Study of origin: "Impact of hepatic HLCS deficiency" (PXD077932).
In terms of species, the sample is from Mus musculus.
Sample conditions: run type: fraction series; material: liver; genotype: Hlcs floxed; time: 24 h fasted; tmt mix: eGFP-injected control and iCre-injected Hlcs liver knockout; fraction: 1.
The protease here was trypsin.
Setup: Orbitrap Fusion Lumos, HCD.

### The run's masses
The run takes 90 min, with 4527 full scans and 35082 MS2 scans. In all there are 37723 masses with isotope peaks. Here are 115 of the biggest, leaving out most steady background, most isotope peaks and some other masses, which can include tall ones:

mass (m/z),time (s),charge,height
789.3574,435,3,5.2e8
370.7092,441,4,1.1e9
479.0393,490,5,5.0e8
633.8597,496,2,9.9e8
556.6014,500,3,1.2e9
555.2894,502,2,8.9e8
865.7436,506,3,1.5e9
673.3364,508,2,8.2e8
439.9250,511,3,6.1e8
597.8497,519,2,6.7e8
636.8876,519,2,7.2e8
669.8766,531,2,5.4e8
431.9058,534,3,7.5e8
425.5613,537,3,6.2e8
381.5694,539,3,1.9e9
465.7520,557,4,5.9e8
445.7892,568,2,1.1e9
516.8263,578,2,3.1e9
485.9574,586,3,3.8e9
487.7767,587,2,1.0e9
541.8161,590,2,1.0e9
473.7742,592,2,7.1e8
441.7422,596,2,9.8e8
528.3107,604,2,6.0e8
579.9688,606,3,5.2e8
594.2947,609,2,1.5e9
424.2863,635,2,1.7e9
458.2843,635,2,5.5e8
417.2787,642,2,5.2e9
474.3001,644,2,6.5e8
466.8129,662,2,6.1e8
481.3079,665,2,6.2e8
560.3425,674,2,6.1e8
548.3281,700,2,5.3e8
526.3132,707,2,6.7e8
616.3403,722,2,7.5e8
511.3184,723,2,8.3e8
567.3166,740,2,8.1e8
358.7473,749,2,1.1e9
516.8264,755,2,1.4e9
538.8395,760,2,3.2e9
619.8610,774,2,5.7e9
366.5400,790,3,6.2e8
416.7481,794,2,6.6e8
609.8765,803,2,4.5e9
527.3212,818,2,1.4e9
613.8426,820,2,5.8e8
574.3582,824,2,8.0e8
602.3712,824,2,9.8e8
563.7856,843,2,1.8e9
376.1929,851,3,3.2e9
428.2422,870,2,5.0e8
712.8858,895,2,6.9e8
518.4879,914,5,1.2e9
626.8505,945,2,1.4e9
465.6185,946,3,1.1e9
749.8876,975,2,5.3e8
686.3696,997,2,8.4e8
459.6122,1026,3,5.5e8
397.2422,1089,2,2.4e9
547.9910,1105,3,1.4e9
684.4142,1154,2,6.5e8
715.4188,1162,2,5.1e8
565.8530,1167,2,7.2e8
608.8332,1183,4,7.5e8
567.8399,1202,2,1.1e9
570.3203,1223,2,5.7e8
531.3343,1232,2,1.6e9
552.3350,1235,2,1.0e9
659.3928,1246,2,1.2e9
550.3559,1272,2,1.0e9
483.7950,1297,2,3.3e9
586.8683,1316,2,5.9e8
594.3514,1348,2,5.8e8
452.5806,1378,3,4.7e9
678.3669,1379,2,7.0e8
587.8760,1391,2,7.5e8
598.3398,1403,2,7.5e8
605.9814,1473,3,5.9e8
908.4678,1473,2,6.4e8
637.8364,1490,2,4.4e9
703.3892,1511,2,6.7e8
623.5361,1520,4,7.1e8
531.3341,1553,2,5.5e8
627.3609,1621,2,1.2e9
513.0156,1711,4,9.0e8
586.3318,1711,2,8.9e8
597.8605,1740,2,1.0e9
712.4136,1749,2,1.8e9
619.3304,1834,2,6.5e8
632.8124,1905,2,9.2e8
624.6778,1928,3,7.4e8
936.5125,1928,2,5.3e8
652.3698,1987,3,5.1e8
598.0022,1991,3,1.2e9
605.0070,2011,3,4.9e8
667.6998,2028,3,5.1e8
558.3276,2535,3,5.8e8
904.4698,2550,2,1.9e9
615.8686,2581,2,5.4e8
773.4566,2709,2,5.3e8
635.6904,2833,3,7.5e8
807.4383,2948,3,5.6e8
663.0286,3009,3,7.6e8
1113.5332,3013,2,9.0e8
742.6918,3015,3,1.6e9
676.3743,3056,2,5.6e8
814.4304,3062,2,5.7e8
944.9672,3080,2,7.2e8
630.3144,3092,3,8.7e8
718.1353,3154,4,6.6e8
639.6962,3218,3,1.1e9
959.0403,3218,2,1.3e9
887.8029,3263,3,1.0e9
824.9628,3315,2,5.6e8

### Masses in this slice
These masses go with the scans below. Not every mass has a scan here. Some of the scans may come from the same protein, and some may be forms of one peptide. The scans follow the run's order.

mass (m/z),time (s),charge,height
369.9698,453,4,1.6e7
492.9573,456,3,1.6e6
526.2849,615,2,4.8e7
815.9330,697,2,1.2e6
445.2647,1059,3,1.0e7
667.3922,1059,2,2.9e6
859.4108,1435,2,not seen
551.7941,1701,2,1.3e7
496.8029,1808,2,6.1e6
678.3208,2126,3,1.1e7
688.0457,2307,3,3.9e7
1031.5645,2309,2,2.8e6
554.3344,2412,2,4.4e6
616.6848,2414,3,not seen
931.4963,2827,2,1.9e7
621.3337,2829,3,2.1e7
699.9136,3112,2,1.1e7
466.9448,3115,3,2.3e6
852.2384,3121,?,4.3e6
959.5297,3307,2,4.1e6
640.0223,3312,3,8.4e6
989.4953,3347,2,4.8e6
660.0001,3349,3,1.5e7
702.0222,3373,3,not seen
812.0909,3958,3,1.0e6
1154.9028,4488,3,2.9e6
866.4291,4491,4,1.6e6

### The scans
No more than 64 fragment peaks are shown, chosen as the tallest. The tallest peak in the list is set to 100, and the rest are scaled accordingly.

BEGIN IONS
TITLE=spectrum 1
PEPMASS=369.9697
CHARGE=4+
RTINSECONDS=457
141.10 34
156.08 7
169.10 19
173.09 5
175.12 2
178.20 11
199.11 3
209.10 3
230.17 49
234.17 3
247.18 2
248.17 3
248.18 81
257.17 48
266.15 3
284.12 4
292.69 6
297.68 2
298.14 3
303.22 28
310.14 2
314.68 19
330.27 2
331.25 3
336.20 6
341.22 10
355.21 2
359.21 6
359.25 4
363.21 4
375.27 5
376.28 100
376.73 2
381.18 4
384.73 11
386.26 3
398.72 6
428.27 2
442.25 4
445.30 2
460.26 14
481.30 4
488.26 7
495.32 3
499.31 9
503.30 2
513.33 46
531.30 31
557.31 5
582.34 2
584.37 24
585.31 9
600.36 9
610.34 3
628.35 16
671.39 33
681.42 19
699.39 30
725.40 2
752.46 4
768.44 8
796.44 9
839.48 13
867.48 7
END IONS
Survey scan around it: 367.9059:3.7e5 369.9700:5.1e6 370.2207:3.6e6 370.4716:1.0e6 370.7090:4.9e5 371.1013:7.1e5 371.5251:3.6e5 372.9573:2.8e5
Peaks accounted for: 376.28 -> y1; 513.33 -> y2; 257.17 -> y2(2+); 584.37 -> y3; 292.69 -> y3(2+); 681.42 -> y4; 341.22 -> y4(2+); 752.46 -> y5; 376.73 -> y5(2+); 628.35 -> b4; 725.40 -> b5; 796.44 -> b6; 359.25 -> y1-NH3; 495.32 -> y2-H2O; 531.30 -> y8-H2O(2+); 610.34 -> b4-H2O; 499.31 -> a3; 600.36 -> a4; 768.44 -> a6; 141.10 -> internal-PA-CO; 169.10 -> internal-PA; 199.11 -> internal-TP; 209.10 -> internal-AH; 266.15 -> internal-PAP; 230.17 -> tag ion
Candidate peptides:
- [+229.1629]-PAETPAPAHK[+229.1629] (0.95)
From: Dihydrolipoyllysine-residue succinyltransferase component of 2-oxoglutarate dehydrogenase complex, mitochondrial (Dlst, Q9D2G2)

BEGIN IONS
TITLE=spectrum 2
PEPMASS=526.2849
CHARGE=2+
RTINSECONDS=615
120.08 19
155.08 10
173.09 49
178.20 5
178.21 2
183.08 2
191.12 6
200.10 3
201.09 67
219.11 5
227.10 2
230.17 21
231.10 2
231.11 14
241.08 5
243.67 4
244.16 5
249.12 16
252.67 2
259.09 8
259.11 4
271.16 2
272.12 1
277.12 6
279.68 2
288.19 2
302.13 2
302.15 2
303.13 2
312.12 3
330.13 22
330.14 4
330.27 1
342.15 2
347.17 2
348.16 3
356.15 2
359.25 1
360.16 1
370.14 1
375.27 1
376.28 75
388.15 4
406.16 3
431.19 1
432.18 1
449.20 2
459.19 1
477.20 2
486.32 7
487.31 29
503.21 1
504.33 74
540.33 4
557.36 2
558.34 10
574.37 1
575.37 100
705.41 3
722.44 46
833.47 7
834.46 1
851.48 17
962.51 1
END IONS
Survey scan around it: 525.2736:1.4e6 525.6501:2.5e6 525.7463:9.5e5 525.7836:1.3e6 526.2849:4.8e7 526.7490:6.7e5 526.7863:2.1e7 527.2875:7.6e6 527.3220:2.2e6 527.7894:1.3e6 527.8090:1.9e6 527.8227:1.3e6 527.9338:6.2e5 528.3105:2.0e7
Peaks accounted for: 376.28 -> y1; 504.33 -> y2; 575.37 -> y3; 722.44 -> y4; 851.48 -> y5; 201.09 -> b2; 330.13 -> b3; 477.20 -> b4; 359.25 -> y1-NH3; 486.32 -> y2-H2O; 487.31 -> y2-NH3; 557.36 -> y3-H2O; 558.34 -> y3-NH3; 705.41 -> y4-NH3; 833.47 -> y5-H2O; 834.46 -> y5-NH3; 962.51 -> y6-H2O; 183.08 -> b2-H2O; 312.12 -> b3-H2O; 459.19 -> b4-H2O; 173.09 -> a2; 302.13 -> a3; 449.20 -> a4; 191.12 -> internal-FA-CO; 200.10 -> internal-AQ; 219.11 -> internal-FA; 231.10 -> internal-EE-CO; 241.08 -> internal-EE-H2O; 249.12 -> internal-EF-CO; 259.09 -> internal-EE; 259.11 -> internal-EF-H2O; 277.12 -> internal-EF; 330.14 -> internal-EFA-H2O; 347.17 -> internal-FAQ; 348.16 -> internal-EFA; 388.15 -> internal-EEF-H2O; 406.16 -> internal-EEF; 120.08 -> imm(F); 230.17 -> tag ion
Candidate peptides:
- AEEFAQK[+229.1629] (0.99)
From: Trans-1,2-dihydrobenzene-1,2-diol dehydrogenase (Dhdh, Q9DBB8)

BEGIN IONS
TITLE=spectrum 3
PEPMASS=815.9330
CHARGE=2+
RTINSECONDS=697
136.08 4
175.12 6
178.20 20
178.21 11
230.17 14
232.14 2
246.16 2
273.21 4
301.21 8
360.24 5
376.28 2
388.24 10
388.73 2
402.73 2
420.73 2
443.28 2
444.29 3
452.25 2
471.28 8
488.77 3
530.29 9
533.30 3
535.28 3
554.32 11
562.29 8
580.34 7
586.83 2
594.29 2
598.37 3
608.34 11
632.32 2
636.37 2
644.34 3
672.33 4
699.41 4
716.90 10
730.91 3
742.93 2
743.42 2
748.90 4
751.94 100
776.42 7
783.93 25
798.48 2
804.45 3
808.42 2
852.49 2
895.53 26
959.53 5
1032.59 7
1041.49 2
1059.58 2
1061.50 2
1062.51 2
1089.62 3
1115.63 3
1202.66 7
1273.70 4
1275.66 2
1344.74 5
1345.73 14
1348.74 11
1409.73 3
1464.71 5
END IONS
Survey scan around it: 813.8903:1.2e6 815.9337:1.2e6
Peaks accounted for: 175.12 -> y1; 232.14 -> y2; 444.29 -> y4; 959.53 -> y9; 301.21 -> b1; 388.24 -> b2; 535.28 -> b3; 672.33 -> b4; 594.29 -> b9(2+); 598.37 -> y6-CH4SO; 699.41 -> y7-CH4SO; 798.48 -> y8-CH4SO; 895.53 -> y9-CH4SO; 1032.59 -> y10-CH4SO; 471.28 -> b3-CH4SO; 608.34 -> b4-CH4SO; 804.45 -> b6-CH4SO; 273.21 -> a1; 360.24 -> a2; 644.34 -> a4; 783.93 -> precursor-CH4SO(2+); 230.17 -> tag ion
Candidate peptides:
- [+229.1629]-ASM[+15.9949]HPVTAM[+15.9949]LVGR (0.90)
From: Leukotriene A-4 hydrolase (Lta4h, P24527)

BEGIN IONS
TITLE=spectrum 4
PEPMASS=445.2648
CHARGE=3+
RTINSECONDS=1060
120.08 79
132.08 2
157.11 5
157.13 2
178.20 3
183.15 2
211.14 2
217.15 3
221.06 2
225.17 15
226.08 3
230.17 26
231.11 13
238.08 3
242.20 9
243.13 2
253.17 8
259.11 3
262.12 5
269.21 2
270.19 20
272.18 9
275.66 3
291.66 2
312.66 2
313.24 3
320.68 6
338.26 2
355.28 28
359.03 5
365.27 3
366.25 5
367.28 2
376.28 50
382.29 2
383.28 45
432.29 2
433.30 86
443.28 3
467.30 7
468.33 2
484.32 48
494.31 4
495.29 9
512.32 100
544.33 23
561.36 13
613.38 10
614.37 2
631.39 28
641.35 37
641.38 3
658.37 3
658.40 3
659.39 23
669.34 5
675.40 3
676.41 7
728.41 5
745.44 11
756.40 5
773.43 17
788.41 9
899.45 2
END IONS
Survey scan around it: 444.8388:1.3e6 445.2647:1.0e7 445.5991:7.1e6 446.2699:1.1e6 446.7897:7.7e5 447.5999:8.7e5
Peaks accounted for: 376.28 -> y1; 433.30 -> y2; 217.15 -> y2(2+); 561.36 -> y3; 675.40 -> y4; 270.19 -> b2; 383.28 -> b3; 512.32 -> b4; 659.39 -> b5; 773.43 -> b6; 544.33 -> y3-NH3; 658.37 -> y4-NH3; 253.17 -> b2-NH3; 365.27 -> b3-H2O; 366.25 -> b3-NH3; 494.31 -> b4-H2O; 495.29 -> b4-NH3; 641.38 -> b5-H2O; 756.40 -> b6-NH3; 242.20 -> a2; 355.28 -> a3; 484.32 -> a4; 631.39 -> a5; 745.44 -> a6; 243.13 -> internal-LE; 262.12 -> internal-FN; 120.08 -> imm(F); 230.17 -> tag ion
Candidate peptides:
- RLLEFNQGK[+229.1629] (0.99)
From: Glycine--tRNA ligase (Gars1, Q9CZD3)

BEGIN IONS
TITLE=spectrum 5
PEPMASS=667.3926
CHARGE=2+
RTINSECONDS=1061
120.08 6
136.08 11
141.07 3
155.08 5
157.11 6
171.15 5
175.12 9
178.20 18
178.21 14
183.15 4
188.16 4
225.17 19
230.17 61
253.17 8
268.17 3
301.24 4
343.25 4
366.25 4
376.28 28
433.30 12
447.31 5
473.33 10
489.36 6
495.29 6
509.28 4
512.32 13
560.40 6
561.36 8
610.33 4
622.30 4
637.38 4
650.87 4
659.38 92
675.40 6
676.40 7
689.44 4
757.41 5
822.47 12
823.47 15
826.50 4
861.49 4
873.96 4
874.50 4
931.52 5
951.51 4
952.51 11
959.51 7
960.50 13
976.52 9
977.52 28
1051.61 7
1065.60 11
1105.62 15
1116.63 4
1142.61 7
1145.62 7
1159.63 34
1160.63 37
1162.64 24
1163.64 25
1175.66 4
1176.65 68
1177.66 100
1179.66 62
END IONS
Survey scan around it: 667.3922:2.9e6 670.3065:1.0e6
The same neutral mass as scan 4, in a different charge state and at about the same time. Recurring here: that scan's b4, b5, y1, y2, y3 and y4.
Peaks accounted for: 376.28 -> y1; 433.30 -> y2; 561.36 -> y3; 675.40 -> y4; 822.47 -> y5; 951.51 -> y6; 512.32 -> b4; 659.38 -> b5; 253.17 -> b2-NH3; 366.25 -> b3-NH3; 495.29 -> b4-NH3; 120.08 -> imm(F); 230.17 -> tag ion
Candidate peptides:
- RLLEFNQGK[+229.1629] (0.99)
From: Glycine--tRNA ligase (Gars1, Q9CZD3)

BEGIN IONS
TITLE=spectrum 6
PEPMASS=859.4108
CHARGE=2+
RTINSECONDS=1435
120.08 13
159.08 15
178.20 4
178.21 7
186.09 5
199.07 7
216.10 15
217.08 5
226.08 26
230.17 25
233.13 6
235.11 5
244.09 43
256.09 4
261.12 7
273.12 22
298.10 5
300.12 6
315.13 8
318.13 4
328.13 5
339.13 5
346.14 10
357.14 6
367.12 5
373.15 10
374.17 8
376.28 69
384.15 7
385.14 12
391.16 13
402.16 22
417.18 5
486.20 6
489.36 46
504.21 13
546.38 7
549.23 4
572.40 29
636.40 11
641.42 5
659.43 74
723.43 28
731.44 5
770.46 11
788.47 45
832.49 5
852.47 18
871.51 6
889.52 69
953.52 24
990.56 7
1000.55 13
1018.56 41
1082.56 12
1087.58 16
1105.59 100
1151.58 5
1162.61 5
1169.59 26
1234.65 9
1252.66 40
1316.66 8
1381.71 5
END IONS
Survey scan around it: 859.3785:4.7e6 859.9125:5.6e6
Peaks accounted for: 376.28 -> y1; 489.36 -> y2; 636.40 -> y3; 723.43 -> y4; 852.47 -> y5; 953.52 -> y6; 1082.56 -> y7; 1169.59 -> y8; 1316.66 -> y9; 159.08 -> b2; 273.12 -> b3; 402.16 -> b4; 549.23 -> b5; 572.40 -> y3-CH4SO; 659.43 -> y4-CH4SO; 788.47 -> y5-CH4SO; 889.52 -> y6-CH4SO; 1018.56 -> y7-CH4SO; 1105.59 -> y8-CH4SO; 1151.58 -> y8-H2O; 1252.66 -> y9-CH4SO; 1381.71 -> y10-CH4SO; 256.09 -> b3-NH3; 384.15 -> b4-H2O; 385.14 -> b4-NH3; 374.17 -> a4; 300.12 -> internal-SET-H2O; 315.13 -> internal-ANE; 318.13 -> internal-SET; 373.15 -> internal-NEF-H2O; 391.16 -> internal-NEF; 120.08 -> imm(F); 230.17 -> tag ion
Candidate peptides:
- SANEFSETESM[+15.9949]LK[+229.1629] (0.99)
From: Leukotriene A-4 hydrolase (Lta4h, P24527)

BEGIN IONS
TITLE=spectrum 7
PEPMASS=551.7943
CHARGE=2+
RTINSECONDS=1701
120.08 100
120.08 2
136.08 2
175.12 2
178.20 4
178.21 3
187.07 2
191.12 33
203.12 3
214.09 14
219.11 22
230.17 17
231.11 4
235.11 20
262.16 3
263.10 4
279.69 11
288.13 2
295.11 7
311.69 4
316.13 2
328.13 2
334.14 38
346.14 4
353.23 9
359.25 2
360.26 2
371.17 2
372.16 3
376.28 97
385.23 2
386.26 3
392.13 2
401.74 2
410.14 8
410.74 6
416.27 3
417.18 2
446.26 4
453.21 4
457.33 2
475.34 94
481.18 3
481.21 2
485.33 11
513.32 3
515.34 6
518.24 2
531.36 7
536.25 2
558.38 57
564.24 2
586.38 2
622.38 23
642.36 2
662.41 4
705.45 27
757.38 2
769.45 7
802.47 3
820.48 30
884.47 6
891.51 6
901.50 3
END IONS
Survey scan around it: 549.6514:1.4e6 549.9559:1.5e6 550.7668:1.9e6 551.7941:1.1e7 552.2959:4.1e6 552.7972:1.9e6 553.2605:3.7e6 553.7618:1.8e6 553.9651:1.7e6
Peaks accounted for: 376.28 -> y1; 475.34 -> y2; 622.38 -> y3; 769.45 -> y4; 385.23 -> y4(2+); 884.47 -> y5; 219.11 -> b2; 334.14 -> b3; 481.21 -> b4; 359.25 -> y1-NH3; 457.33 -> y2-H2O; 558.38 -> y3-CH4SO; 705.45 -> y4-CH4SO; 353.23 -> y4-CH4SO(2+); 820.48 -> y5-CH4SO; 891.51 -> y6-CH4SO; 316.13 -> b3-H2O; 564.24 -> b5-CH4SO; 191.12 -> a2; 453.21 -> a4; 187.07 -> internal-AD; 235.11 -> internal-DF-CO; 263.10 -> internal-DF; 295.11 -> internal-FM[+15.9949]; 410.14 -> internal-DFM[+15.9949]; 481.18 -> internal-ADFM[+15.9949]; 120.08 -> imm(F); 230.17 -> tag ion
Candidate peptides:
- FADFM[+15.9949]VK[+229.1629] (0.99)
From: Glycine--tRNA ligase (Gars1, Q9CZD3)

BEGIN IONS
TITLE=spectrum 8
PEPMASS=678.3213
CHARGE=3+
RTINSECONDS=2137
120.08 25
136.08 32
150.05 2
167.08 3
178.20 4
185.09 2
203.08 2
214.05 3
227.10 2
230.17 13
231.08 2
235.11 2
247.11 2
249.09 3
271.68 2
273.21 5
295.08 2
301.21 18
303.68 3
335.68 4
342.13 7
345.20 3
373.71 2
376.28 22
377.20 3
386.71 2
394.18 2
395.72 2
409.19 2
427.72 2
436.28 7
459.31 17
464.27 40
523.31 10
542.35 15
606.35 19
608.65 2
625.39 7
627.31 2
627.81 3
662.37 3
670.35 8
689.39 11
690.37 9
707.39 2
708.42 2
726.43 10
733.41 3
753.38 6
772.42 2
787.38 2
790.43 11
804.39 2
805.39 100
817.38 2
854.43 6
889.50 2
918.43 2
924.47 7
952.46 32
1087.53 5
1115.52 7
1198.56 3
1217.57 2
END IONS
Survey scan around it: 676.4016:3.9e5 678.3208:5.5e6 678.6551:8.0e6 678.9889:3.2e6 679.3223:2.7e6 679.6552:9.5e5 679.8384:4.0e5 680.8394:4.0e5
Peaks accounted for: 376.28 -> y1; 670.35 -> y3; 335.68 -> y3(2+); 817.38 -> y4; 409.19 -> y4(2+); 918.43 -> y5; 301.21 -> b1; 464.27 -> b2; 690.37 -> b4; 805.39 -> b5; 952.46 -> b6; 1115.52 -> b7; 753.38 -> y4-CH4SO; 377.20 -> y4-CH4SO(2+); 854.43 -> y5-CH4SO; 787.38 -> b5-H2O; 1198.56 -> b8-H2O; 273.21 -> a1; 436.28 -> a2; 662.37 -> a4; 924.47 -> a6; 1087.53 -> a7; 227.10 -> internal-PE; 231.08 -> internal-TM[+15.9949]-H2O; 249.09 -> internal-TM[+15.9949]; 295.08 -> internal-M[+31.9898]M; 342.13 -> internal-PED; 120.08 -> imm(F); 136.08 -> imm(Y); 230.17 -> tag ion
Candidate peptides:
- [+229.1629]-AYPEDFYTM[+15.9949]M[+31.9898]MK[+229.1629] (0.45)
- [+229.1629]-AYPEDFYTM[+15.9949]MM[+31.9898]K[+229.1629] (0.35)
- [+229.1629]-AYPEDFYTMM[+31.9898]M[+15.9949]K[+229.1629] (0.10)
From: Peroxisomal sarcosine oxidase (Pipox, Q9D826)

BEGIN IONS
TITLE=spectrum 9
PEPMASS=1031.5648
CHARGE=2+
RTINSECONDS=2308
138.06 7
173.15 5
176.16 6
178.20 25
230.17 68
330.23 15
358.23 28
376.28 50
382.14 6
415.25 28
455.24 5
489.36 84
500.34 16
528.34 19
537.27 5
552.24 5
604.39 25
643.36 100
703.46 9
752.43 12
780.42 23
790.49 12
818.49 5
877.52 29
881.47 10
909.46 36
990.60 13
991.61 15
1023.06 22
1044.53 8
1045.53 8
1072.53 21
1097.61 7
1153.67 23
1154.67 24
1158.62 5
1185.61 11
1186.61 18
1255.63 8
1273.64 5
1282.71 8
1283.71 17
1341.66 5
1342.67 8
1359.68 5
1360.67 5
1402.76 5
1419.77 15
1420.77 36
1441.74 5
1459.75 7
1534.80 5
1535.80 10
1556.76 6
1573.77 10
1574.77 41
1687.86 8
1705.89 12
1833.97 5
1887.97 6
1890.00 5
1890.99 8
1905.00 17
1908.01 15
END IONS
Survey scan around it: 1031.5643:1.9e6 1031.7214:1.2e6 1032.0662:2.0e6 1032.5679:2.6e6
Peaks accounted for: 376.28 -> y1; 489.36 -> y2; 604.39 -> y3; 703.46 -> y4; 790.49 -> y5; 877.52 -> y6; 990.60 -> y7; 1153.67 -> y8; 1282.71 -> y9; 1419.77 -> y10; 1534.80 -> y11; 358.23 -> b1; 415.25 -> b2; 528.34 -> b3; 643.36 -> b4; 780.42 -> b5; 909.46 -> b6; 1072.53 -> b7; 1185.61 -> b8; 1359.68 -> b10; 1573.77 -> b12; 1687.86 -> y13-NH3; 1341.66 -> b10-H2O; 330.23 -> a1; 500.34 -> a3; 752.43 -> a5; 881.47 -> a6; 1044.53 -> a7; 1023.06 -> precursor-NH3(2+); 382.14 -> internal-DHE; 230.17 -> tag ion; 991.61 -> y7 iso1; 1045.53 -> a7 iso1; 1154.67 -> y8 iso1; 1360.67 -> b10 iso1
Candidate peptides:
- [+229.1629]-QGIDHEYLSSVDLK[+229.1629] (0.99)
From: Peroxisomal sarcosine oxidase (Pipox, Q9D826)

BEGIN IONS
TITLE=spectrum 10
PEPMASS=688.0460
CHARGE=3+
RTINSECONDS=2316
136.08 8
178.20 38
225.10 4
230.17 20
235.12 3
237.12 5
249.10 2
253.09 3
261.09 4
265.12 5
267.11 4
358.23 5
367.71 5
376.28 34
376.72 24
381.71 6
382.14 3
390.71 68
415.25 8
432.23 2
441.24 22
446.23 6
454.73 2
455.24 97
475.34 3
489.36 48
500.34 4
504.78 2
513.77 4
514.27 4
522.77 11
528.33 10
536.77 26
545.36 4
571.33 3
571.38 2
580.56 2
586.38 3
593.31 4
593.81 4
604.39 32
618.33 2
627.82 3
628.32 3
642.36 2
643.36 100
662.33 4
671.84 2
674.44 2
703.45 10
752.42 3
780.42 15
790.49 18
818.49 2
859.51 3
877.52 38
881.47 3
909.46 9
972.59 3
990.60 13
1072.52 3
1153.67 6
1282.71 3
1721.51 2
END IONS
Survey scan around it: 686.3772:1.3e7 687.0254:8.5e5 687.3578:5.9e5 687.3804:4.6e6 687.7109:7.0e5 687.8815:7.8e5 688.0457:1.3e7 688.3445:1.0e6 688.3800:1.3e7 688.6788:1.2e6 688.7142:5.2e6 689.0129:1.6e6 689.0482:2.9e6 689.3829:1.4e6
Same neutral mass as scan 9, at another charge and at about the same time. Recurring here: scan 9's y2, y3, y4, y5, y6, y7, y8 and y9.
Peaks accounted for: 376.28 -> y1; 489.36 -> y2; 604.39 -> y3; 703.45 -> y4; 790.49 -> y5; 877.52 -> y6; 990.60 -> y7; 1153.67 -> y8; 1282.71 -> y9; 358.23 -> b1; 415.25 -> b2; 528.33 -> b3; 643.36 -> b4; 780.42 -> b5; 390.71 -> b5(2+); 909.46 -> b6; 455.24 -> b6(2+); 1072.52 -> b7; 536.77 -> b7(2+); 593.31 -> b8(2+); 586.38 -> y3-H2O; 859.51 -> y6-H2O; 972.59 -> y7-H2O; 381.71 -> b5-H2O(2+); 446.23 -> b6-H2O(2+); 627.82 -> b9-H2O(2+); 500.34 -> a3; 752.42 -> a5; 881.47 -> a6; 225.10 -> internal-DH-CO; 249.10 -> internal-HE-H2O; 253.09 -> internal-DH; 267.11 -> internal-HE; 382.14 -> internal-DHE; 136.08 -> imm(Y); 230.17 -> tag ion; 593.81 -> b8(2+) iso1; 628.32 -> b9-H2O(2+) iso1
Candidate peptides:
- [+229.1629]-QGIDHEYLSSVDLK[+229.1629] (0.99)
From: Peroxisomal sarcosine oxidase (Pipox, Q9D826)

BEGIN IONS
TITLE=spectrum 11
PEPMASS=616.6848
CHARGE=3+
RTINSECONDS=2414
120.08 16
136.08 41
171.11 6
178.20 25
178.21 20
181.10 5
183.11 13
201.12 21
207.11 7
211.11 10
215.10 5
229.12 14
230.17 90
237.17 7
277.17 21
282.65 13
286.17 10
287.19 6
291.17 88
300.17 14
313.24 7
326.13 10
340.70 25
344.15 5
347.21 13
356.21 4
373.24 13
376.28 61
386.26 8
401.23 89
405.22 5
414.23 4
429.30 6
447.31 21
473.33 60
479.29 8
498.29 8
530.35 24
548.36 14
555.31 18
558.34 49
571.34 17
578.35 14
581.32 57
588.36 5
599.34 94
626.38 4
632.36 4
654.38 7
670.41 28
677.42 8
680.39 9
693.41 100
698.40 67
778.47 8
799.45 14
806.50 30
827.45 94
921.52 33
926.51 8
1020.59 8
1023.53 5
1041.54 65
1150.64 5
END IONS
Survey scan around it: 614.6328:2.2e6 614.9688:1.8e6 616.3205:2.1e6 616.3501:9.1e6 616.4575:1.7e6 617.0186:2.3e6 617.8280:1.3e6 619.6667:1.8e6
Peaks accounted for: 376.28 -> y1; 447.31 -> y2; 693.41 -> y4; 347.21 -> y4(2+); 287.19 -> b1; 386.26 -> b2; 571.34 -> b4; 429.30 -> y2-H2O; 230.17 -> tag ion
Candidate peptides:
- [+229.1629]-GVNAAEVREM[+15.9949]VAK[+229.1629] (0.55)
- something unlisted (0.45)
From: Trans-1,2-dihydrobenzene-1,2-diol dehydrogenase (Dhdh, Q9DBB8), if the peptide is right

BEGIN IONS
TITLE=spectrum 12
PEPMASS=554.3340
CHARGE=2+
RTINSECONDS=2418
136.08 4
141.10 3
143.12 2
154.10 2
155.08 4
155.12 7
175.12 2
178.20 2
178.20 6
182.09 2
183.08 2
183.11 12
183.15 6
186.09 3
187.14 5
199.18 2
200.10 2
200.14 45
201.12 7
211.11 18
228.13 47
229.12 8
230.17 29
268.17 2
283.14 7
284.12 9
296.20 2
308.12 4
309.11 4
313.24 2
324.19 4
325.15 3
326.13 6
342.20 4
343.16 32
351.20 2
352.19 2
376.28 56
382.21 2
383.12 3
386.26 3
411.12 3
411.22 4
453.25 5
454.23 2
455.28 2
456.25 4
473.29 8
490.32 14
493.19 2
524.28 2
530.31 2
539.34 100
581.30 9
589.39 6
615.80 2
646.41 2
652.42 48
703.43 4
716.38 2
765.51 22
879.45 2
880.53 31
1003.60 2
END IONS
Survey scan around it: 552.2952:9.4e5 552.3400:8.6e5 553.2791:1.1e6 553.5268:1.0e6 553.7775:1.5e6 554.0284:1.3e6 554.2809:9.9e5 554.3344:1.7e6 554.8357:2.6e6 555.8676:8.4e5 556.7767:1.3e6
Peaks accounted for: 376.28 -> y1; 539.34 -> y2; 652.42 -> y3; 765.51 -> y4; 880.53 -> y5; 228.13 -> b2; 343.16 -> b3; 456.25 -> b4; 211.11 -> b2-NH3; 325.15 -> b3-H2O; 326.13 -> b3-NH3; 200.14 -> a2; 201.12 -> internal-LD-CO; 229.12 -> internal-LD; 342.20 -> internal-LDL; 136.08 -> imm(Y); 230.17 -> tag ion
Candidate peptides:
- NLDLLYK[+229.1629] (0.98)
From: Cytoplasmic dynein 1 light intermediate chain 2 (Dync1li2, Q6PDL0)

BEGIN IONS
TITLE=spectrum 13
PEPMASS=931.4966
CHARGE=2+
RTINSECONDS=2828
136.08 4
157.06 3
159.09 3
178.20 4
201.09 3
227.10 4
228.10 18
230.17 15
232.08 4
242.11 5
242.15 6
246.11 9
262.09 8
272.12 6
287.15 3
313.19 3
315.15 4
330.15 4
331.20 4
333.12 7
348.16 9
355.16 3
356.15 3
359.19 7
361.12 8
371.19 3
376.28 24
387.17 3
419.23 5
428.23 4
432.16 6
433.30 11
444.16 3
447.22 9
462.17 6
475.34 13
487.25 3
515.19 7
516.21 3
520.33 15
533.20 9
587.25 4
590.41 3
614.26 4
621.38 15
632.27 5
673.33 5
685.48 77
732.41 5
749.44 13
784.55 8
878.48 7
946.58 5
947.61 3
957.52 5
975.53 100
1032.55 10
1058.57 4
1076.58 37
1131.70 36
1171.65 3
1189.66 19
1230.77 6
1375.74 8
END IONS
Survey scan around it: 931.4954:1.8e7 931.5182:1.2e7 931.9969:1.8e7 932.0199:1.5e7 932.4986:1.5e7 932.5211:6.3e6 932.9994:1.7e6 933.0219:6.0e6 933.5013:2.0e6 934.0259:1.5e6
Peaks accounted for: 376.28 -> y1; 433.30 -> y2; 520.33 -> y3; 621.38 -> y4; 749.44 -> y5; 878.48 -> y6; 975.53 -> y7; 1076.58 -> y8; 1189.66 -> y9; 1375.74 -> y10; 246.11 -> b3; 359.19 -> b4; 487.25 -> b5; 673.33 -> b6; 732.41 -> y5-NH3; 957.52 -> y7-H2O; 1058.57 -> y8-H2O; 1171.65 -> y9-H2O; 157.06 -> b2-H2O; 228.10 -> b3-H2O; 331.20 -> a4; 227.10 -> internal-PE; 242.15 -> internal-LQ; 287.15 -> internal-QW-CO; 313.19 -> internal-ALQ; 315.15 -> internal-QW; 355.16 -> internal-PEQ; 428.23 -> internal-LQW; 159.09 -> imm(W); 230.17 -> tag ion
Candidate peptides:
- SSALQWLTPEQTSGK[+229.1629] (0.99)
From: Leukotriene A-4 hydrolase (Lta4h, P24527)

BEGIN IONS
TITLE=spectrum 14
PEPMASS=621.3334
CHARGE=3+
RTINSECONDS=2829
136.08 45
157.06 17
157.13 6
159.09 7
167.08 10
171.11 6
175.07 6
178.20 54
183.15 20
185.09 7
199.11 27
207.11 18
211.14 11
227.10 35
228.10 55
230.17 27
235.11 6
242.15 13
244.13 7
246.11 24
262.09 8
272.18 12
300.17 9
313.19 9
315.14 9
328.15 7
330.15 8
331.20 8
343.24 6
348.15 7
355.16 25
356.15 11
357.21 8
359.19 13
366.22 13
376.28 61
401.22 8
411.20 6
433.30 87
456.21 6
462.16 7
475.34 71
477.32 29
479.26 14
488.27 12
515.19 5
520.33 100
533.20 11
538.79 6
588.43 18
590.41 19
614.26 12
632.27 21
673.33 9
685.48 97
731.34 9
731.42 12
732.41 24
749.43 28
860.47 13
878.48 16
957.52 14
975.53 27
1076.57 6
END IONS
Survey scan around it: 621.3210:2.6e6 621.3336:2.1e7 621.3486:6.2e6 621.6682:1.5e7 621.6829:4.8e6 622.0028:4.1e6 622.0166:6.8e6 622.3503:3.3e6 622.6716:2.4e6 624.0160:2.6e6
Same neutral mass as scan 13, in a different charge state and at about the same time. Recurring here: scan 13's b6, y1, y2, y3, y5, y6, y7 and y8.
Peaks accounted for: 376.28 -> y1; 433.30 -> y2; 520.33 -> y3; 749.43 -> y5; 878.48 -> y6; 975.53 -> y7; 488.27 -> y7(2+); 1076.57 -> y8; 538.79 -> y8(2+); 175.07 -> b2; 246.11 -> b3; 359.19 -> b4; 673.33 -> b6; 731.42 -> y5-H2O; 732.41 -> y5-NH3; 366.22 -> y5-H2O(2+); 860.47 -> y6-H2O; 957.52 -> y7-H2O; 479.26 -> y7-H2O(2+); 157.06 -> b2-H2O; 228.10 -> b3-H2O; 331.20 -> a4; 171.11 -> internal-TP-CO; 199.11 -> internal-TP; 227.10 -> internal-PE; 242.15 -> internal-LQ; 272.18 -> internal-WL-CO; 300.17 -> internal-WL; 313.19 -> internal-ALQ; 315.14 -> internal-QW; 328.15 -> internal-TPE; 355.16 -> internal-PEQ; 401.22 -> internal-WLT; 456.21 -> internal-TPEQ; 159.09 -> imm(W); 230.17 -> tag ion
Candidate peptides:
- SSALQWLTPEQTSGK[+229.1629] (0.99)
From: Leukotriene A-4 hydrolase (Lta4h, P24527)

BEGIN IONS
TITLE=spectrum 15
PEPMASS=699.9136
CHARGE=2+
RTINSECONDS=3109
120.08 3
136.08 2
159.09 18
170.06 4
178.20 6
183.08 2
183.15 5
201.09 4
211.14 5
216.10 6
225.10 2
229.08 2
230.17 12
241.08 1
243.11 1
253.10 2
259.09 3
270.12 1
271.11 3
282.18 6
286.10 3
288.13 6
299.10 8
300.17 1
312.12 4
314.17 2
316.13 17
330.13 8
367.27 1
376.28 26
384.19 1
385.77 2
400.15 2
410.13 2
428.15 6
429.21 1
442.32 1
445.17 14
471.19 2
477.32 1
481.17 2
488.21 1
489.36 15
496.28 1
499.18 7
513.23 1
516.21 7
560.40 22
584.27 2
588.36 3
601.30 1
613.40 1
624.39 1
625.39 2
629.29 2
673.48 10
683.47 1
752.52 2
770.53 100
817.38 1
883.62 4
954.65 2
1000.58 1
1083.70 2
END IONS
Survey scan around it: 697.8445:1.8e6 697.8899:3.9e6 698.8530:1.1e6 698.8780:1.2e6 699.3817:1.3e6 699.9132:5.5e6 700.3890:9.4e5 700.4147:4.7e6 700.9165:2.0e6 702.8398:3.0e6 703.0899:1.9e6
Peaks accounted for: 376.28 -> y1; 489.36 -> y2; 560.40 -> y3; 673.48 -> y4; 770.53 -> y5; 385.77 -> y5(2+); 883.62 -> y6; 954.65 -> y7; 1083.70 -> y8; 316.13 -> b2; 445.17 -> b3; 516.21 -> b4; 629.29 -> b5; 288.13 -> a2; 488.21 -> a4; 601.30 -> a5; 183.08 -> internal-EA-H2O; 183.15 -> internal-IP-CO; 201.09 -> internal-EA; 211.14 -> internal-IP; 241.08 -> internal-EE-H2O; 259.09 -> internal-EE; 282.18 -> internal-AIP; 312.12 -> internal-EEA-H2O; 314.17 -> internal-EAI; 330.13 -> internal-EEA; 159.09 -> imm(W); 230.17 -> tag ion
Candidate peptides:
- WEEAIPLALK[+229.1629] (0.99)
From: Leukotriene A-4 hydrolase (Lta4h, P24527)

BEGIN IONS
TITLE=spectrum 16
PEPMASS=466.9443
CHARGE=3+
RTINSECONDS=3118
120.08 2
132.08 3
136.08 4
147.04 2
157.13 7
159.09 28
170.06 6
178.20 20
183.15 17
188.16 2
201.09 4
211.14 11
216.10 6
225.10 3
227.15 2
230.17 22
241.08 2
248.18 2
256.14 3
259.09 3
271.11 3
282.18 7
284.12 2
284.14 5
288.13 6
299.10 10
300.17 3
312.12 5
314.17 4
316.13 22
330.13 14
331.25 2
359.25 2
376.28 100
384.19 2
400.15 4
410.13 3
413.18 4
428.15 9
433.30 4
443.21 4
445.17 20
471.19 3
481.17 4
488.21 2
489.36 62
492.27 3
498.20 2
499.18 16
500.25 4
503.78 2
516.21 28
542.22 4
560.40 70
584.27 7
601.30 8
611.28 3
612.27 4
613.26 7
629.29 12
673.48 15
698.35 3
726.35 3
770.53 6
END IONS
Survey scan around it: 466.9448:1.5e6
The same neutral mass as scan 15, in a different charge state and at about the same time. Recurring here: that scan's b3, b4, b5, y1, y2, y3, y4 and y5.
Peaks accounted for: 376.28 -> y1; 489.36 -> y2; 560.40 -> y3; 673.48 -> y4; 770.53 -> y5; 316.13 -> b2; 445.17 -> b3; 516.21 -> b4; 629.29 -> b5; 726.35 -> b6; 359.25 -> y1-NH3; 498.20 -> b4-H2O; 611.28 -> b5-H2O; 288.13 -> a2; 488.21 -> a4; 601.30 -> a5; 698.35 -> a6; 183.15 -> internal-IP-CO; 201.09 -> internal-EA; 211.14 -> internal-IP; 241.08 -> internal-EE-H2O; 259.09 -> internal-EE; 282.18 -> internal-AIP; 312.12 -> internal-EEA-H2O; 314.17 -> internal-EAI; 330.13 -> internal-EEA; 443.21 -> internal-EEAI; 159.09 -> imm(W); 230.17 -> tag ion
Candidate peptides:
- WEEAIPLALK[+229.1629] (0.99)
From: Leukotriene A-4 hydrolase (Lta4h, P24527)

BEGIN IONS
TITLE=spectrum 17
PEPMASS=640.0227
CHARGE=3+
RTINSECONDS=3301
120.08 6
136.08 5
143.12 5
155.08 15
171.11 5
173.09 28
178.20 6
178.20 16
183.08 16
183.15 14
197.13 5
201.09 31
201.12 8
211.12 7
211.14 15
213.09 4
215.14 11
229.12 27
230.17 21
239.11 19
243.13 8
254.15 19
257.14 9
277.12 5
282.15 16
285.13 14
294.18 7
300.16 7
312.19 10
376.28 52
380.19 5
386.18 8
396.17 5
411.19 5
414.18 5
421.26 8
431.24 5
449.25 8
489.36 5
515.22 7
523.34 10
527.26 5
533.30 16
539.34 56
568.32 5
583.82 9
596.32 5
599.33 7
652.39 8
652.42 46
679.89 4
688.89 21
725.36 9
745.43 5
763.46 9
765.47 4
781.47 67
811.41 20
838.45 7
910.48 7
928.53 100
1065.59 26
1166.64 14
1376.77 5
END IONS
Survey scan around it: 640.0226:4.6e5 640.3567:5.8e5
Peaks accounted for: 376.28 -> y1; 539.34 -> y2; 652.42 -> y3; 781.47 -> y4; 928.53 -> y5; 1065.59 -> y6; 533.30 -> y6(2+); 1166.64 -> y7; 583.82 -> y7(2+); 1376.77 -> y9; 688.89 -> y9(2+); 745.43 -> y10(2+); 201.09 -> b2; 300.16 -> b3; 763.46 -> y4-H2O; 679.89 -> y9-H2O(2+); 183.08 -> b2-H2O; 282.15 -> b3-H2O; 411.19 -> b4-H2O; 173.09 -> a2; 143.12 -> internal-AV-CO; 171.11 -> internal-AV; 183.15 -> internal-LP-CO; 197.13 -> internal-LT-H2O; 201.12 -> internal-VE-CO; 211.12 -> internal-TH-CO; 211.14 -> internal-LP; 215.14 -> internal-LT; 229.12 -> internal-VE; 239.11 -> internal-TH; 243.13 -> internal-EL; 257.14 -> internal-HF-CO; 277.12 -> internal-FE; 285.13 -> internal-HF; 294.18 -> internal-PLT-H2O; 312.19 -> internal-PLT; 386.18 -> internal-THF; 396.17 -> internal-HFE-H2O; 414.18 -> internal-HFE; 449.25 -> internal-PLTH; 515.22 -> internal-THFE; 527.26 -> internal-HFEL; 596.32 -> internal-PLTHF; 725.36 -> internal-PLTHFE; 120.08 -> imm(F); 136.08 -> imm(Y); 230.17 -> tag ion
Candidate peptides:
- EAVELPLTHFELYK[+229.1629] (0.99)
From: 26S proteasome regulatory subunit 6B (Psmc4, P54775)

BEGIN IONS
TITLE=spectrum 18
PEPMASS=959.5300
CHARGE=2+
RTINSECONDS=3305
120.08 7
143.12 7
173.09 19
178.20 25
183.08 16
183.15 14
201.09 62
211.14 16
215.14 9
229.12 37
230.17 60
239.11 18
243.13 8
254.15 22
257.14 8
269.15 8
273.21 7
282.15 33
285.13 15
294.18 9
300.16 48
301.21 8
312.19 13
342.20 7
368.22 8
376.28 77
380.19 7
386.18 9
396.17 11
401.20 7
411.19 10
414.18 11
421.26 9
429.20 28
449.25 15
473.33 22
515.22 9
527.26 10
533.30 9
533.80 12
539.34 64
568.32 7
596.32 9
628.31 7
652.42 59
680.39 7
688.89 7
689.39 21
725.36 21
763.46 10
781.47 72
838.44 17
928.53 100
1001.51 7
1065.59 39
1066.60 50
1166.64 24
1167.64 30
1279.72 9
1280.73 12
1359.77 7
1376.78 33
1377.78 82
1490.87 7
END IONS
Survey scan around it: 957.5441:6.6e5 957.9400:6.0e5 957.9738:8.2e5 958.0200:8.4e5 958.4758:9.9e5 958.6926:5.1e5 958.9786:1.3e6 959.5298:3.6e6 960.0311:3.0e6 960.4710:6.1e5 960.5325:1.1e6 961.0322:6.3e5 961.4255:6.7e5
The same neutral mass as scan 17, at another charge and at about the same time. Shared peaks include that scan's y2, y3, y4, y5, y6, y7, y9 and y9(2+).
Peaks accounted for: 376.28 -> y1; 539.34 -> y2; 652.42 -> y3; 781.47 -> y4; 928.53 -> y5; 1065.59 -> y6; 1166.64 -> y7; 1279.72 -> y8; 1376.78 -> y9; 688.89 -> y9(2+); 201.09 -> b2; 300.16 -> b3; 429.20 -> b4; 763.46 -> y4-H2O; 183.08 -> b2-H2O; 282.15 -> b3-H2O; 411.19 -> b4-H2O; 173.09 -> a2; 401.20 -> a4; 183.15 -> internal-LP-CO; 211.14 -> internal-LP; 215.14 -> internal-LT; 229.12 -> internal-VE; 239.11 -> internal-TH; 243.13 -> internal-EL; 257.14 -> internal-HF-CO; 285.13 -> internal-HF; 294.18 -> internal-PLT-H2O; 312.19 -> internal-PLT; 342.20 -> internal-VEL; 386.18 -> internal-THF; 396.17 -> internal-HFE-H2O; 414.18 -> internal-HFE; 449.25 -> internal-PLTH; 515.22 -> internal-THFE; 527.26 -> internal-HFEL; 596.32 -> internal-PLTHF; 725.36 -> internal-PLTHFE; 120.08 -> imm(F); 230.17 -> tag ion; 1066.60 -> y6 iso1; 1167.64 -> y7 iso1; 1280.73 -> y8 iso1
Candidate peptides:
- EAVELPLTHFELYK[+229.1629] (0.99)
From: 26S proteasome regulatory subunit 6B (Psmc4, P54775)

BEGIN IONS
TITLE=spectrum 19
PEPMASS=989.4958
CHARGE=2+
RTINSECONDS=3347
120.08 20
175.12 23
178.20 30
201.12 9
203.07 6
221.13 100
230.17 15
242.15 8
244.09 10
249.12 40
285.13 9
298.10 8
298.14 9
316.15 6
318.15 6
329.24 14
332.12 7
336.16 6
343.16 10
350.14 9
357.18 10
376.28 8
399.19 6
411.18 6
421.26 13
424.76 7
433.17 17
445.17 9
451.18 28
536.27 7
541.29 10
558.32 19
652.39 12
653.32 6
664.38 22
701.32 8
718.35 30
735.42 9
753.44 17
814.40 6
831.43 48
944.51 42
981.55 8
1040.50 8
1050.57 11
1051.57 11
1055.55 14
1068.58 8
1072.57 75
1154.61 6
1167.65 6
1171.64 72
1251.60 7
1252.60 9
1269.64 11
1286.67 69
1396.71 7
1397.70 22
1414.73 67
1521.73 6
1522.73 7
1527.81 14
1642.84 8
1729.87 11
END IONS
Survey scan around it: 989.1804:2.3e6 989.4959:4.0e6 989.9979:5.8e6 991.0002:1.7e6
Peaks accounted for: 175.12 -> y1; 421.26 -> y3; 558.32 -> y4; 718.35 -> y5; 831.43 -> y6; 944.51 -> y7; 1072.57 -> y8; 1171.64 -> y9; 1286.67 -> y10; 1414.73 -> y11; 1527.81 -> y12; 1642.84 -> y13; 1729.87 -> y14; 249.12 -> b2; 336.16 -> b3; 451.18 -> b4; 541.29 -> y4-NH3; 701.32 -> y5-NH3; 814.40 -> y6-NH3; 1055.55 -> y8-NH3; 1154.61 -> y9-NH3; 1269.64 -> y10-NH3; 1396.71 -> y11-H2O; 1397.70 -> y11-NH3; 318.15 -> b3-H2O; 433.17 -> b4-H2O; 221.13 -> a2; 203.07 -> internal-SD; 242.15 -> internal-IQ; 244.09 -> internal-QD; 285.13 -> internal-HF; 298.10 -> internal-C[+57.0215]H; 298.14 -> internal-SDI-H2O; 316.15 -> internal-SDI; 332.12 -> internal-FSD-H2O; 343.16 -> internal-QDV; 350.14 -> internal-FSD; 357.18 -> internal-DIQ; 411.18 -> internal-LC[+57.0215]H; 445.17 -> internal-C[+57.0215]HF; 120.08 -> imm(F)
Candidate peptides:
- TFSDIQDVQILC[+57.0215]HFVR (0.99)
From: Peroxisomal sarcosine oxidase (Pipox, Q9D826)

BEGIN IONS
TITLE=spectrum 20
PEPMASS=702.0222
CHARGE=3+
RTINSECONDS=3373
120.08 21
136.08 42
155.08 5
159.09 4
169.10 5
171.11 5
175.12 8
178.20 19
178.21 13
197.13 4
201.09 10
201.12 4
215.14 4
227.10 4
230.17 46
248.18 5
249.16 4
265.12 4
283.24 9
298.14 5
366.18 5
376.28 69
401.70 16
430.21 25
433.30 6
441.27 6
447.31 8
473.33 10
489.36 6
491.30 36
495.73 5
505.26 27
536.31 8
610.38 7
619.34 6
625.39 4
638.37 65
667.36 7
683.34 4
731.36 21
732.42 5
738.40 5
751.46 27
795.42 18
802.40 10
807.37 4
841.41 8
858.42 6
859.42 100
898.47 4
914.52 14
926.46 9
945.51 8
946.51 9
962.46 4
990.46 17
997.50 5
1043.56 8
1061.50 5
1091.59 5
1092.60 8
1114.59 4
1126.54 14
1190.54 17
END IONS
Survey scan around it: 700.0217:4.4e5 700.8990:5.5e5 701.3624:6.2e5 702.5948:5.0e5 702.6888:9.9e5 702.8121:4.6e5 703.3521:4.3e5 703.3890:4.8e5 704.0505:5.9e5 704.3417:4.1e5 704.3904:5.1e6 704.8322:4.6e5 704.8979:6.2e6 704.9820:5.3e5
Peaks accounted for: 376.28 -> y1; 491.30 -> y2; 638.37 -> y3; 751.46 -> y4; 914.52 -> y5; 1043.56 -> y6; 1114.59 -> y7; 505.26 -> b3; 731.36 -> b5; 802.40 -> b6; 859.42 -> b7; 990.46 -> b8; 1061.50 -> b9; 1190.54 -> b10; 441.27 -> b3-CH4SO; 667.36 -> b5-CH4SO; 738.40 -> b6-CH4SO; 795.42 -> b7-CH4SO; 841.41 -> b7-H2O; 926.46 -> b8-CH4SO; 997.50 -> b9-CH4SO; 1126.54 -> b10-CH4SO; 962.46 -> a8; 169.10 -> internal-AP; 201.09 -> internal-EA; 227.10 -> internal-PE; 298.14 -> internal-APE; 120.08 -> imm(F); 136.08 -> imm(Y); 230.17 -> tag ion
Candidate peptides:
- [+229.1629]-M[+15.9949]GAPEAGMAEYLFDK[+229.1629] (0.99)
From: Ferritin heavy chain (Fth1, P09528)

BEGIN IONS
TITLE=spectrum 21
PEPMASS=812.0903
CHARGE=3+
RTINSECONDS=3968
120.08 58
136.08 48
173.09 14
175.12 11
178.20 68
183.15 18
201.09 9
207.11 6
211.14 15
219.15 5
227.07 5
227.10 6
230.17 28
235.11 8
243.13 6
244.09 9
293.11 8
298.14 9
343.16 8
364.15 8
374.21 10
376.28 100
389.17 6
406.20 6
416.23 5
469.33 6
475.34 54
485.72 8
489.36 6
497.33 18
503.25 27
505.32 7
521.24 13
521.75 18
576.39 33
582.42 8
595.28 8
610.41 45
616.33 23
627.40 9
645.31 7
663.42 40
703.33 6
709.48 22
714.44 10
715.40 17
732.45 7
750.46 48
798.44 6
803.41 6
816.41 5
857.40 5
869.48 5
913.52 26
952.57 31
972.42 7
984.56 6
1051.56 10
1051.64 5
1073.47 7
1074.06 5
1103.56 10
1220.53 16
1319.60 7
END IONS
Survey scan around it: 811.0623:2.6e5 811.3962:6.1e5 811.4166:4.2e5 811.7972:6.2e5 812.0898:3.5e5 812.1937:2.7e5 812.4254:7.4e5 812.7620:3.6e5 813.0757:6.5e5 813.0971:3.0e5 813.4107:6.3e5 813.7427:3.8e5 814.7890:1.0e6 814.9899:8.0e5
Peaks accounted for: 376.28 -> y1; 475.34 -> y2; 576.39 -> y3; 663.42 -> y4; 750.46 -> y5; 913.52 -> y6; 984.56 -> y7; 201.09 -> b2; 298.14 -> b3; 703.33 -> b6; 816.41 -> b7; 732.45 -> y5-H2O; 173.09 -> a2; 183.15 -> internal-PL-CO; 207.11 -> internal-AY-CO; 211.14 -> internal-PL; 227.10 -> internal-EP; 235.11 -> internal-AY; 243.13 -> internal-EL; 293.11 -> internal-YE; 364.15 -> internal-TDF; 374.21 -> internal-PLY; 389.17 -> internal-TATD; 406.20 -> internal-LYE; 503.25 -> internal-EPLY; 616.33 -> internal-PLYEL; 715.40 -> internal-PLYELV; 120.08 -> imm(F); 136.08 -> imm(Y); 230.17 -> tag ion
Candidate peptides:
- AEPLYELVTATDFAYSSTVK[+229.1629] (0.99)
From: Complement component C8 beta chain (C8b, Q8BH35)

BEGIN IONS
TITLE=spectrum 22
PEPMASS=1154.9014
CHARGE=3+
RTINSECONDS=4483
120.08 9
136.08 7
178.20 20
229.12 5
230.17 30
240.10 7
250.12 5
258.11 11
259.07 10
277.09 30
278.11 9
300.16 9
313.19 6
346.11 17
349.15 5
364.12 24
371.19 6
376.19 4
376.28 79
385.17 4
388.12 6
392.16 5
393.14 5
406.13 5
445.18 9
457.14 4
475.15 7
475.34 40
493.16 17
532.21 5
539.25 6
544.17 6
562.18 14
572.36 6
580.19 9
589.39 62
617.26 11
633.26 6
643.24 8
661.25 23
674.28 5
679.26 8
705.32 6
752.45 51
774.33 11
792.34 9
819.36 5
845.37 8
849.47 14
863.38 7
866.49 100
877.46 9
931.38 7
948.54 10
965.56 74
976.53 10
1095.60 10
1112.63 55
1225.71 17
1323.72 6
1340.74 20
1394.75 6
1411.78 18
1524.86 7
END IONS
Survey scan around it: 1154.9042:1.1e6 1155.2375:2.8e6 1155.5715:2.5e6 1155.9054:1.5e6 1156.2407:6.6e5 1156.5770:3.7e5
Peaks accounted for: 376.28 -> y1; 475.34 -> y2; 589.39 -> y3; 752.45 -> y4; 866.49 -> y5; 965.56 -> y6; 1112.63 -> y7; 1225.71 -> y8; 1340.74 -> y9; 1411.78 -> y10; 1524.86 -> y11; 364.12 -> b3; 493.16 -> b4; 580.19 -> b5; 679.26 -> b6; 792.34 -> b7; 863.38 -> b8; 572.36 -> y3-NH3; 849.47 -> y5-NH3; 948.54 -> y6-NH3; 1095.60 -> y7-NH3; 1323.72 -> y9-NH3; 1394.75 -> y10-NH3; 346.11 -> b3-H2O; 475.15 -> b4-H2O; 562.18 -> b5-H2O; 661.25 -> b6-H2O; 774.33 -> b7-H2O; 845.37 -> b8-H2O; 229.12 -> internal-LD; 240.10 -> internal-QE-H2O; 250.12 -> internal-NY-CO; 258.11 -> internal-QE; 259.07 -> internal-EM[+15.9949]-H2O; 277.09 -> internal-EM[+15.9949]; 278.11 -> internal-NY; 300.16 -> internal-LAD; 313.19 -> internal-LAQ; 349.15 -> internal-YGQ; 371.19 -> internal-QEL; 376.19 -> internal-DLF; 388.12 -> internal-EM[+15.9949]E-H2O; 392.16 -> internal-NYN; 393.14 -> internal-DNY; 406.13 -> internal-EM[+15.9949]E; 120.08 -> imm(F); 136.08 -> imm(Y); 230.17 -> tag ion
Candidate peptides:
- SEM[+15.9949]ESVLAQLDNYGQQELADLFVNYNVK[+229.1629] (0.99)
From: Glycine--tRNA ligase (Gars1, Q9CZD3)

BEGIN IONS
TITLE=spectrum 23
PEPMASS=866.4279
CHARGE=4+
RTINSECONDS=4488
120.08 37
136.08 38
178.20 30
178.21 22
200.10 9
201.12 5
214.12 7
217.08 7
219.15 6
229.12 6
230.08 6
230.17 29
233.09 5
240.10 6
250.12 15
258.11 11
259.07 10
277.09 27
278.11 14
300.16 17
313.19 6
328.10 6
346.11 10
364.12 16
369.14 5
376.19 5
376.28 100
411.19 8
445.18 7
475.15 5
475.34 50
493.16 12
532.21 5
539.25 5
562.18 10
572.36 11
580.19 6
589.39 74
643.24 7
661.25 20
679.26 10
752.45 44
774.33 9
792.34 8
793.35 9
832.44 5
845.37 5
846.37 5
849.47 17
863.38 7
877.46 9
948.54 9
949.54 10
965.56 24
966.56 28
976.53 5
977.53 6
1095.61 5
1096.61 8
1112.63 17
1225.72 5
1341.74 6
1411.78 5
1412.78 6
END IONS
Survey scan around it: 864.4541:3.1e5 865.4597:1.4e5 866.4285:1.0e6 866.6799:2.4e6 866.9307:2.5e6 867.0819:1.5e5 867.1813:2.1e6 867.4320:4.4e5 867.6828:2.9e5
Same neutral mass as scan 22, at another charge and at about the same time. The peaks in common include scan 22's y1, y2, y3, y4, y6, y7, y8 and y10.
Peaks accounted for: 376.28 -> y1; 475.34 -> y2; 589.39 -> y3; 752.45 -> y4; 965.56 -> y6; 1112.63 -> y7; 1225.72 -> y8; 1411.78 -> y10; 217.08 -> b2; 364.12 -> b3; 493.16 -> b4; 580.19 -> b5; 679.26 -> b6; 792.34 -> b7; 863.38 -> b8; 572.36 -> y3-NH3; 849.47 -> y5-NH3; 948.54 -> y6-NH3; 1095.61 -> y7-NH3; 346.11 -> b3-H2O; 475.15 -> b4-H2O; 562.18 -> b5-H2O; 661.25 -> b6-H2O; 774.33 -> b7-H2O; 845.37 -> b8-H2O; 200.10 -> internal-AQ; 201.12 -> internal-LD-CO; 214.12 -> internal-VN; 229.12 -> internal-LD; 230.08 -> internal-DN; 240.10 -> internal-QE-H2O; 250.12 -> internal-NY-CO; 258.11 -> internal-QE; 259.07 -> internal-EM[+15.9949]-H2O; 277.09 -> internal-EM[+15.9949]; 278.11 -> internal-NY; 300.16 -> internal-LAD; 313.19 -> internal-LAQ; 376.19 -> internal-DLF; 120.08 -> imm(F); 136.08 -> imm(Y); 230.17 -> tag ion; 846.37 -> b8-H2O iso1; 949.54 -> y6-NH3 iso1; 966.56 -> y6 iso1; 1412.78 -> y10 iso1
Candidate peptides:
- SEM[+15.9949]ESVLAQLDNYGQQELADLFVNYNVK[+229.1629] (0.99)
From: Glycine--tRNA ligase (Gars1, Q9CZD3)

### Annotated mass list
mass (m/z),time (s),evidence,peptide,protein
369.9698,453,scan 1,[+229.1629]-PAETPAPAHK[+229.1629],Dlst
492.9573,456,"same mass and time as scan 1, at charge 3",[+229.1629]-PAETPAPAHK[+229.1629],Dlst
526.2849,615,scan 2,AEEFAQK[+229.1629],Dhdh
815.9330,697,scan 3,[+229.1629]-ASM[+15.9949]HPVTAM[+15.9949]LVGR,Lta4h
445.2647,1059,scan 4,RLLEFNQGK[+229.1629],Gars1
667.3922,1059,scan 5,RLLEFNQGK[+229.1629],Gars1
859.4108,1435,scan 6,SANEFSETESM[+15.9949]LK[+229.1629],Lta4h
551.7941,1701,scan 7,FADFM[+15.9949]VK[+229.1629],Gars1
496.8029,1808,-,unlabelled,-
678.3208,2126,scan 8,[+229.1629]-AYPEDFYTM[+15.9949]M[+31.9898]MK[+229.1629] (site uncertain),Pipox
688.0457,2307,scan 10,[+229.1629]-QGIDHEYLSSVDLK[+229.1629],Pipox
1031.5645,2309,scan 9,[+229.1629]-QGIDHEYLSSVDLK[+229.1629],Pipox
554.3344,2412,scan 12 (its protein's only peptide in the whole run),NLDLLYK[+229.1629],Dync1li2 (rests on one peptide)
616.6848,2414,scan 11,[+229.1629]-GVNAAEVREM[+15.9949]VAK[+229.1629] (uncertain),"Dhdh, if the peptide is right"
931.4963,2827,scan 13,SSALQWLTPEQTSGK[+229.1629],Lta4h
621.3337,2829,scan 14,SSALQWLTPEQTSGK[+229.1629],Lta4h
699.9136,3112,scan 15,WEEAIPLALK[+229.1629],Lta4h
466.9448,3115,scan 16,WEEAIPLALK[+229.1629],Lta4h
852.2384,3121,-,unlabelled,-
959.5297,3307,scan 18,EAVELPLTHFELYK[+229.1629],Psmc4
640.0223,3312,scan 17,EAVELPLTHFELYK[+229.1629],Psmc4
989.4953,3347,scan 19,TFSDIQDVQILC[+57.0215]HFVR,Pipox
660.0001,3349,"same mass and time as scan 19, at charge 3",TFSDIQDVQILC[+57.0215]HFVR,Pipox
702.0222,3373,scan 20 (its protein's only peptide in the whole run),[+229.1629]-M[+15.9949]GAPEAGMAEYLFDK[+229.1629],Fth1 (rests on one peptide)
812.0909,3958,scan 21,AEPLYELVTATDFAYSSTVK[+229.1629],C8b
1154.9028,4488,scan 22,SEM[+15.9949]ESVLAQLDNYGQQELADLFVNYNVK[+229.1629],Gars1
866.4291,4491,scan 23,SEM[+15.9949]ESVLAQLDNYGQQELADLFVNYNVK[+229.1629],Gars1

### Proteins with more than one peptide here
- Scans 3, 6, 13, 14, 15 and 16: 4 peptides of Leukotriene A-4 hydrolase (Lta4h, P24527). These scans cover residues 113-127, 231-243, 548-557 and 594-606 of its 611 residues.
- Scans 4, 5, 7, 22 and 23: 3 peptides of Glycine--tRNA ligase (Gars1, Q9CZD3). These scans cover residues 188-194, 227-254 and 300-308 of its 729 residues.
- Scans 8, 9, 10 and 19: 3 peptides of Peroxisomal sarcosine oxidase (Pipox, Q9D826). These scans cover residues 58-69, 113-126 and 288-303 of its 390 residues.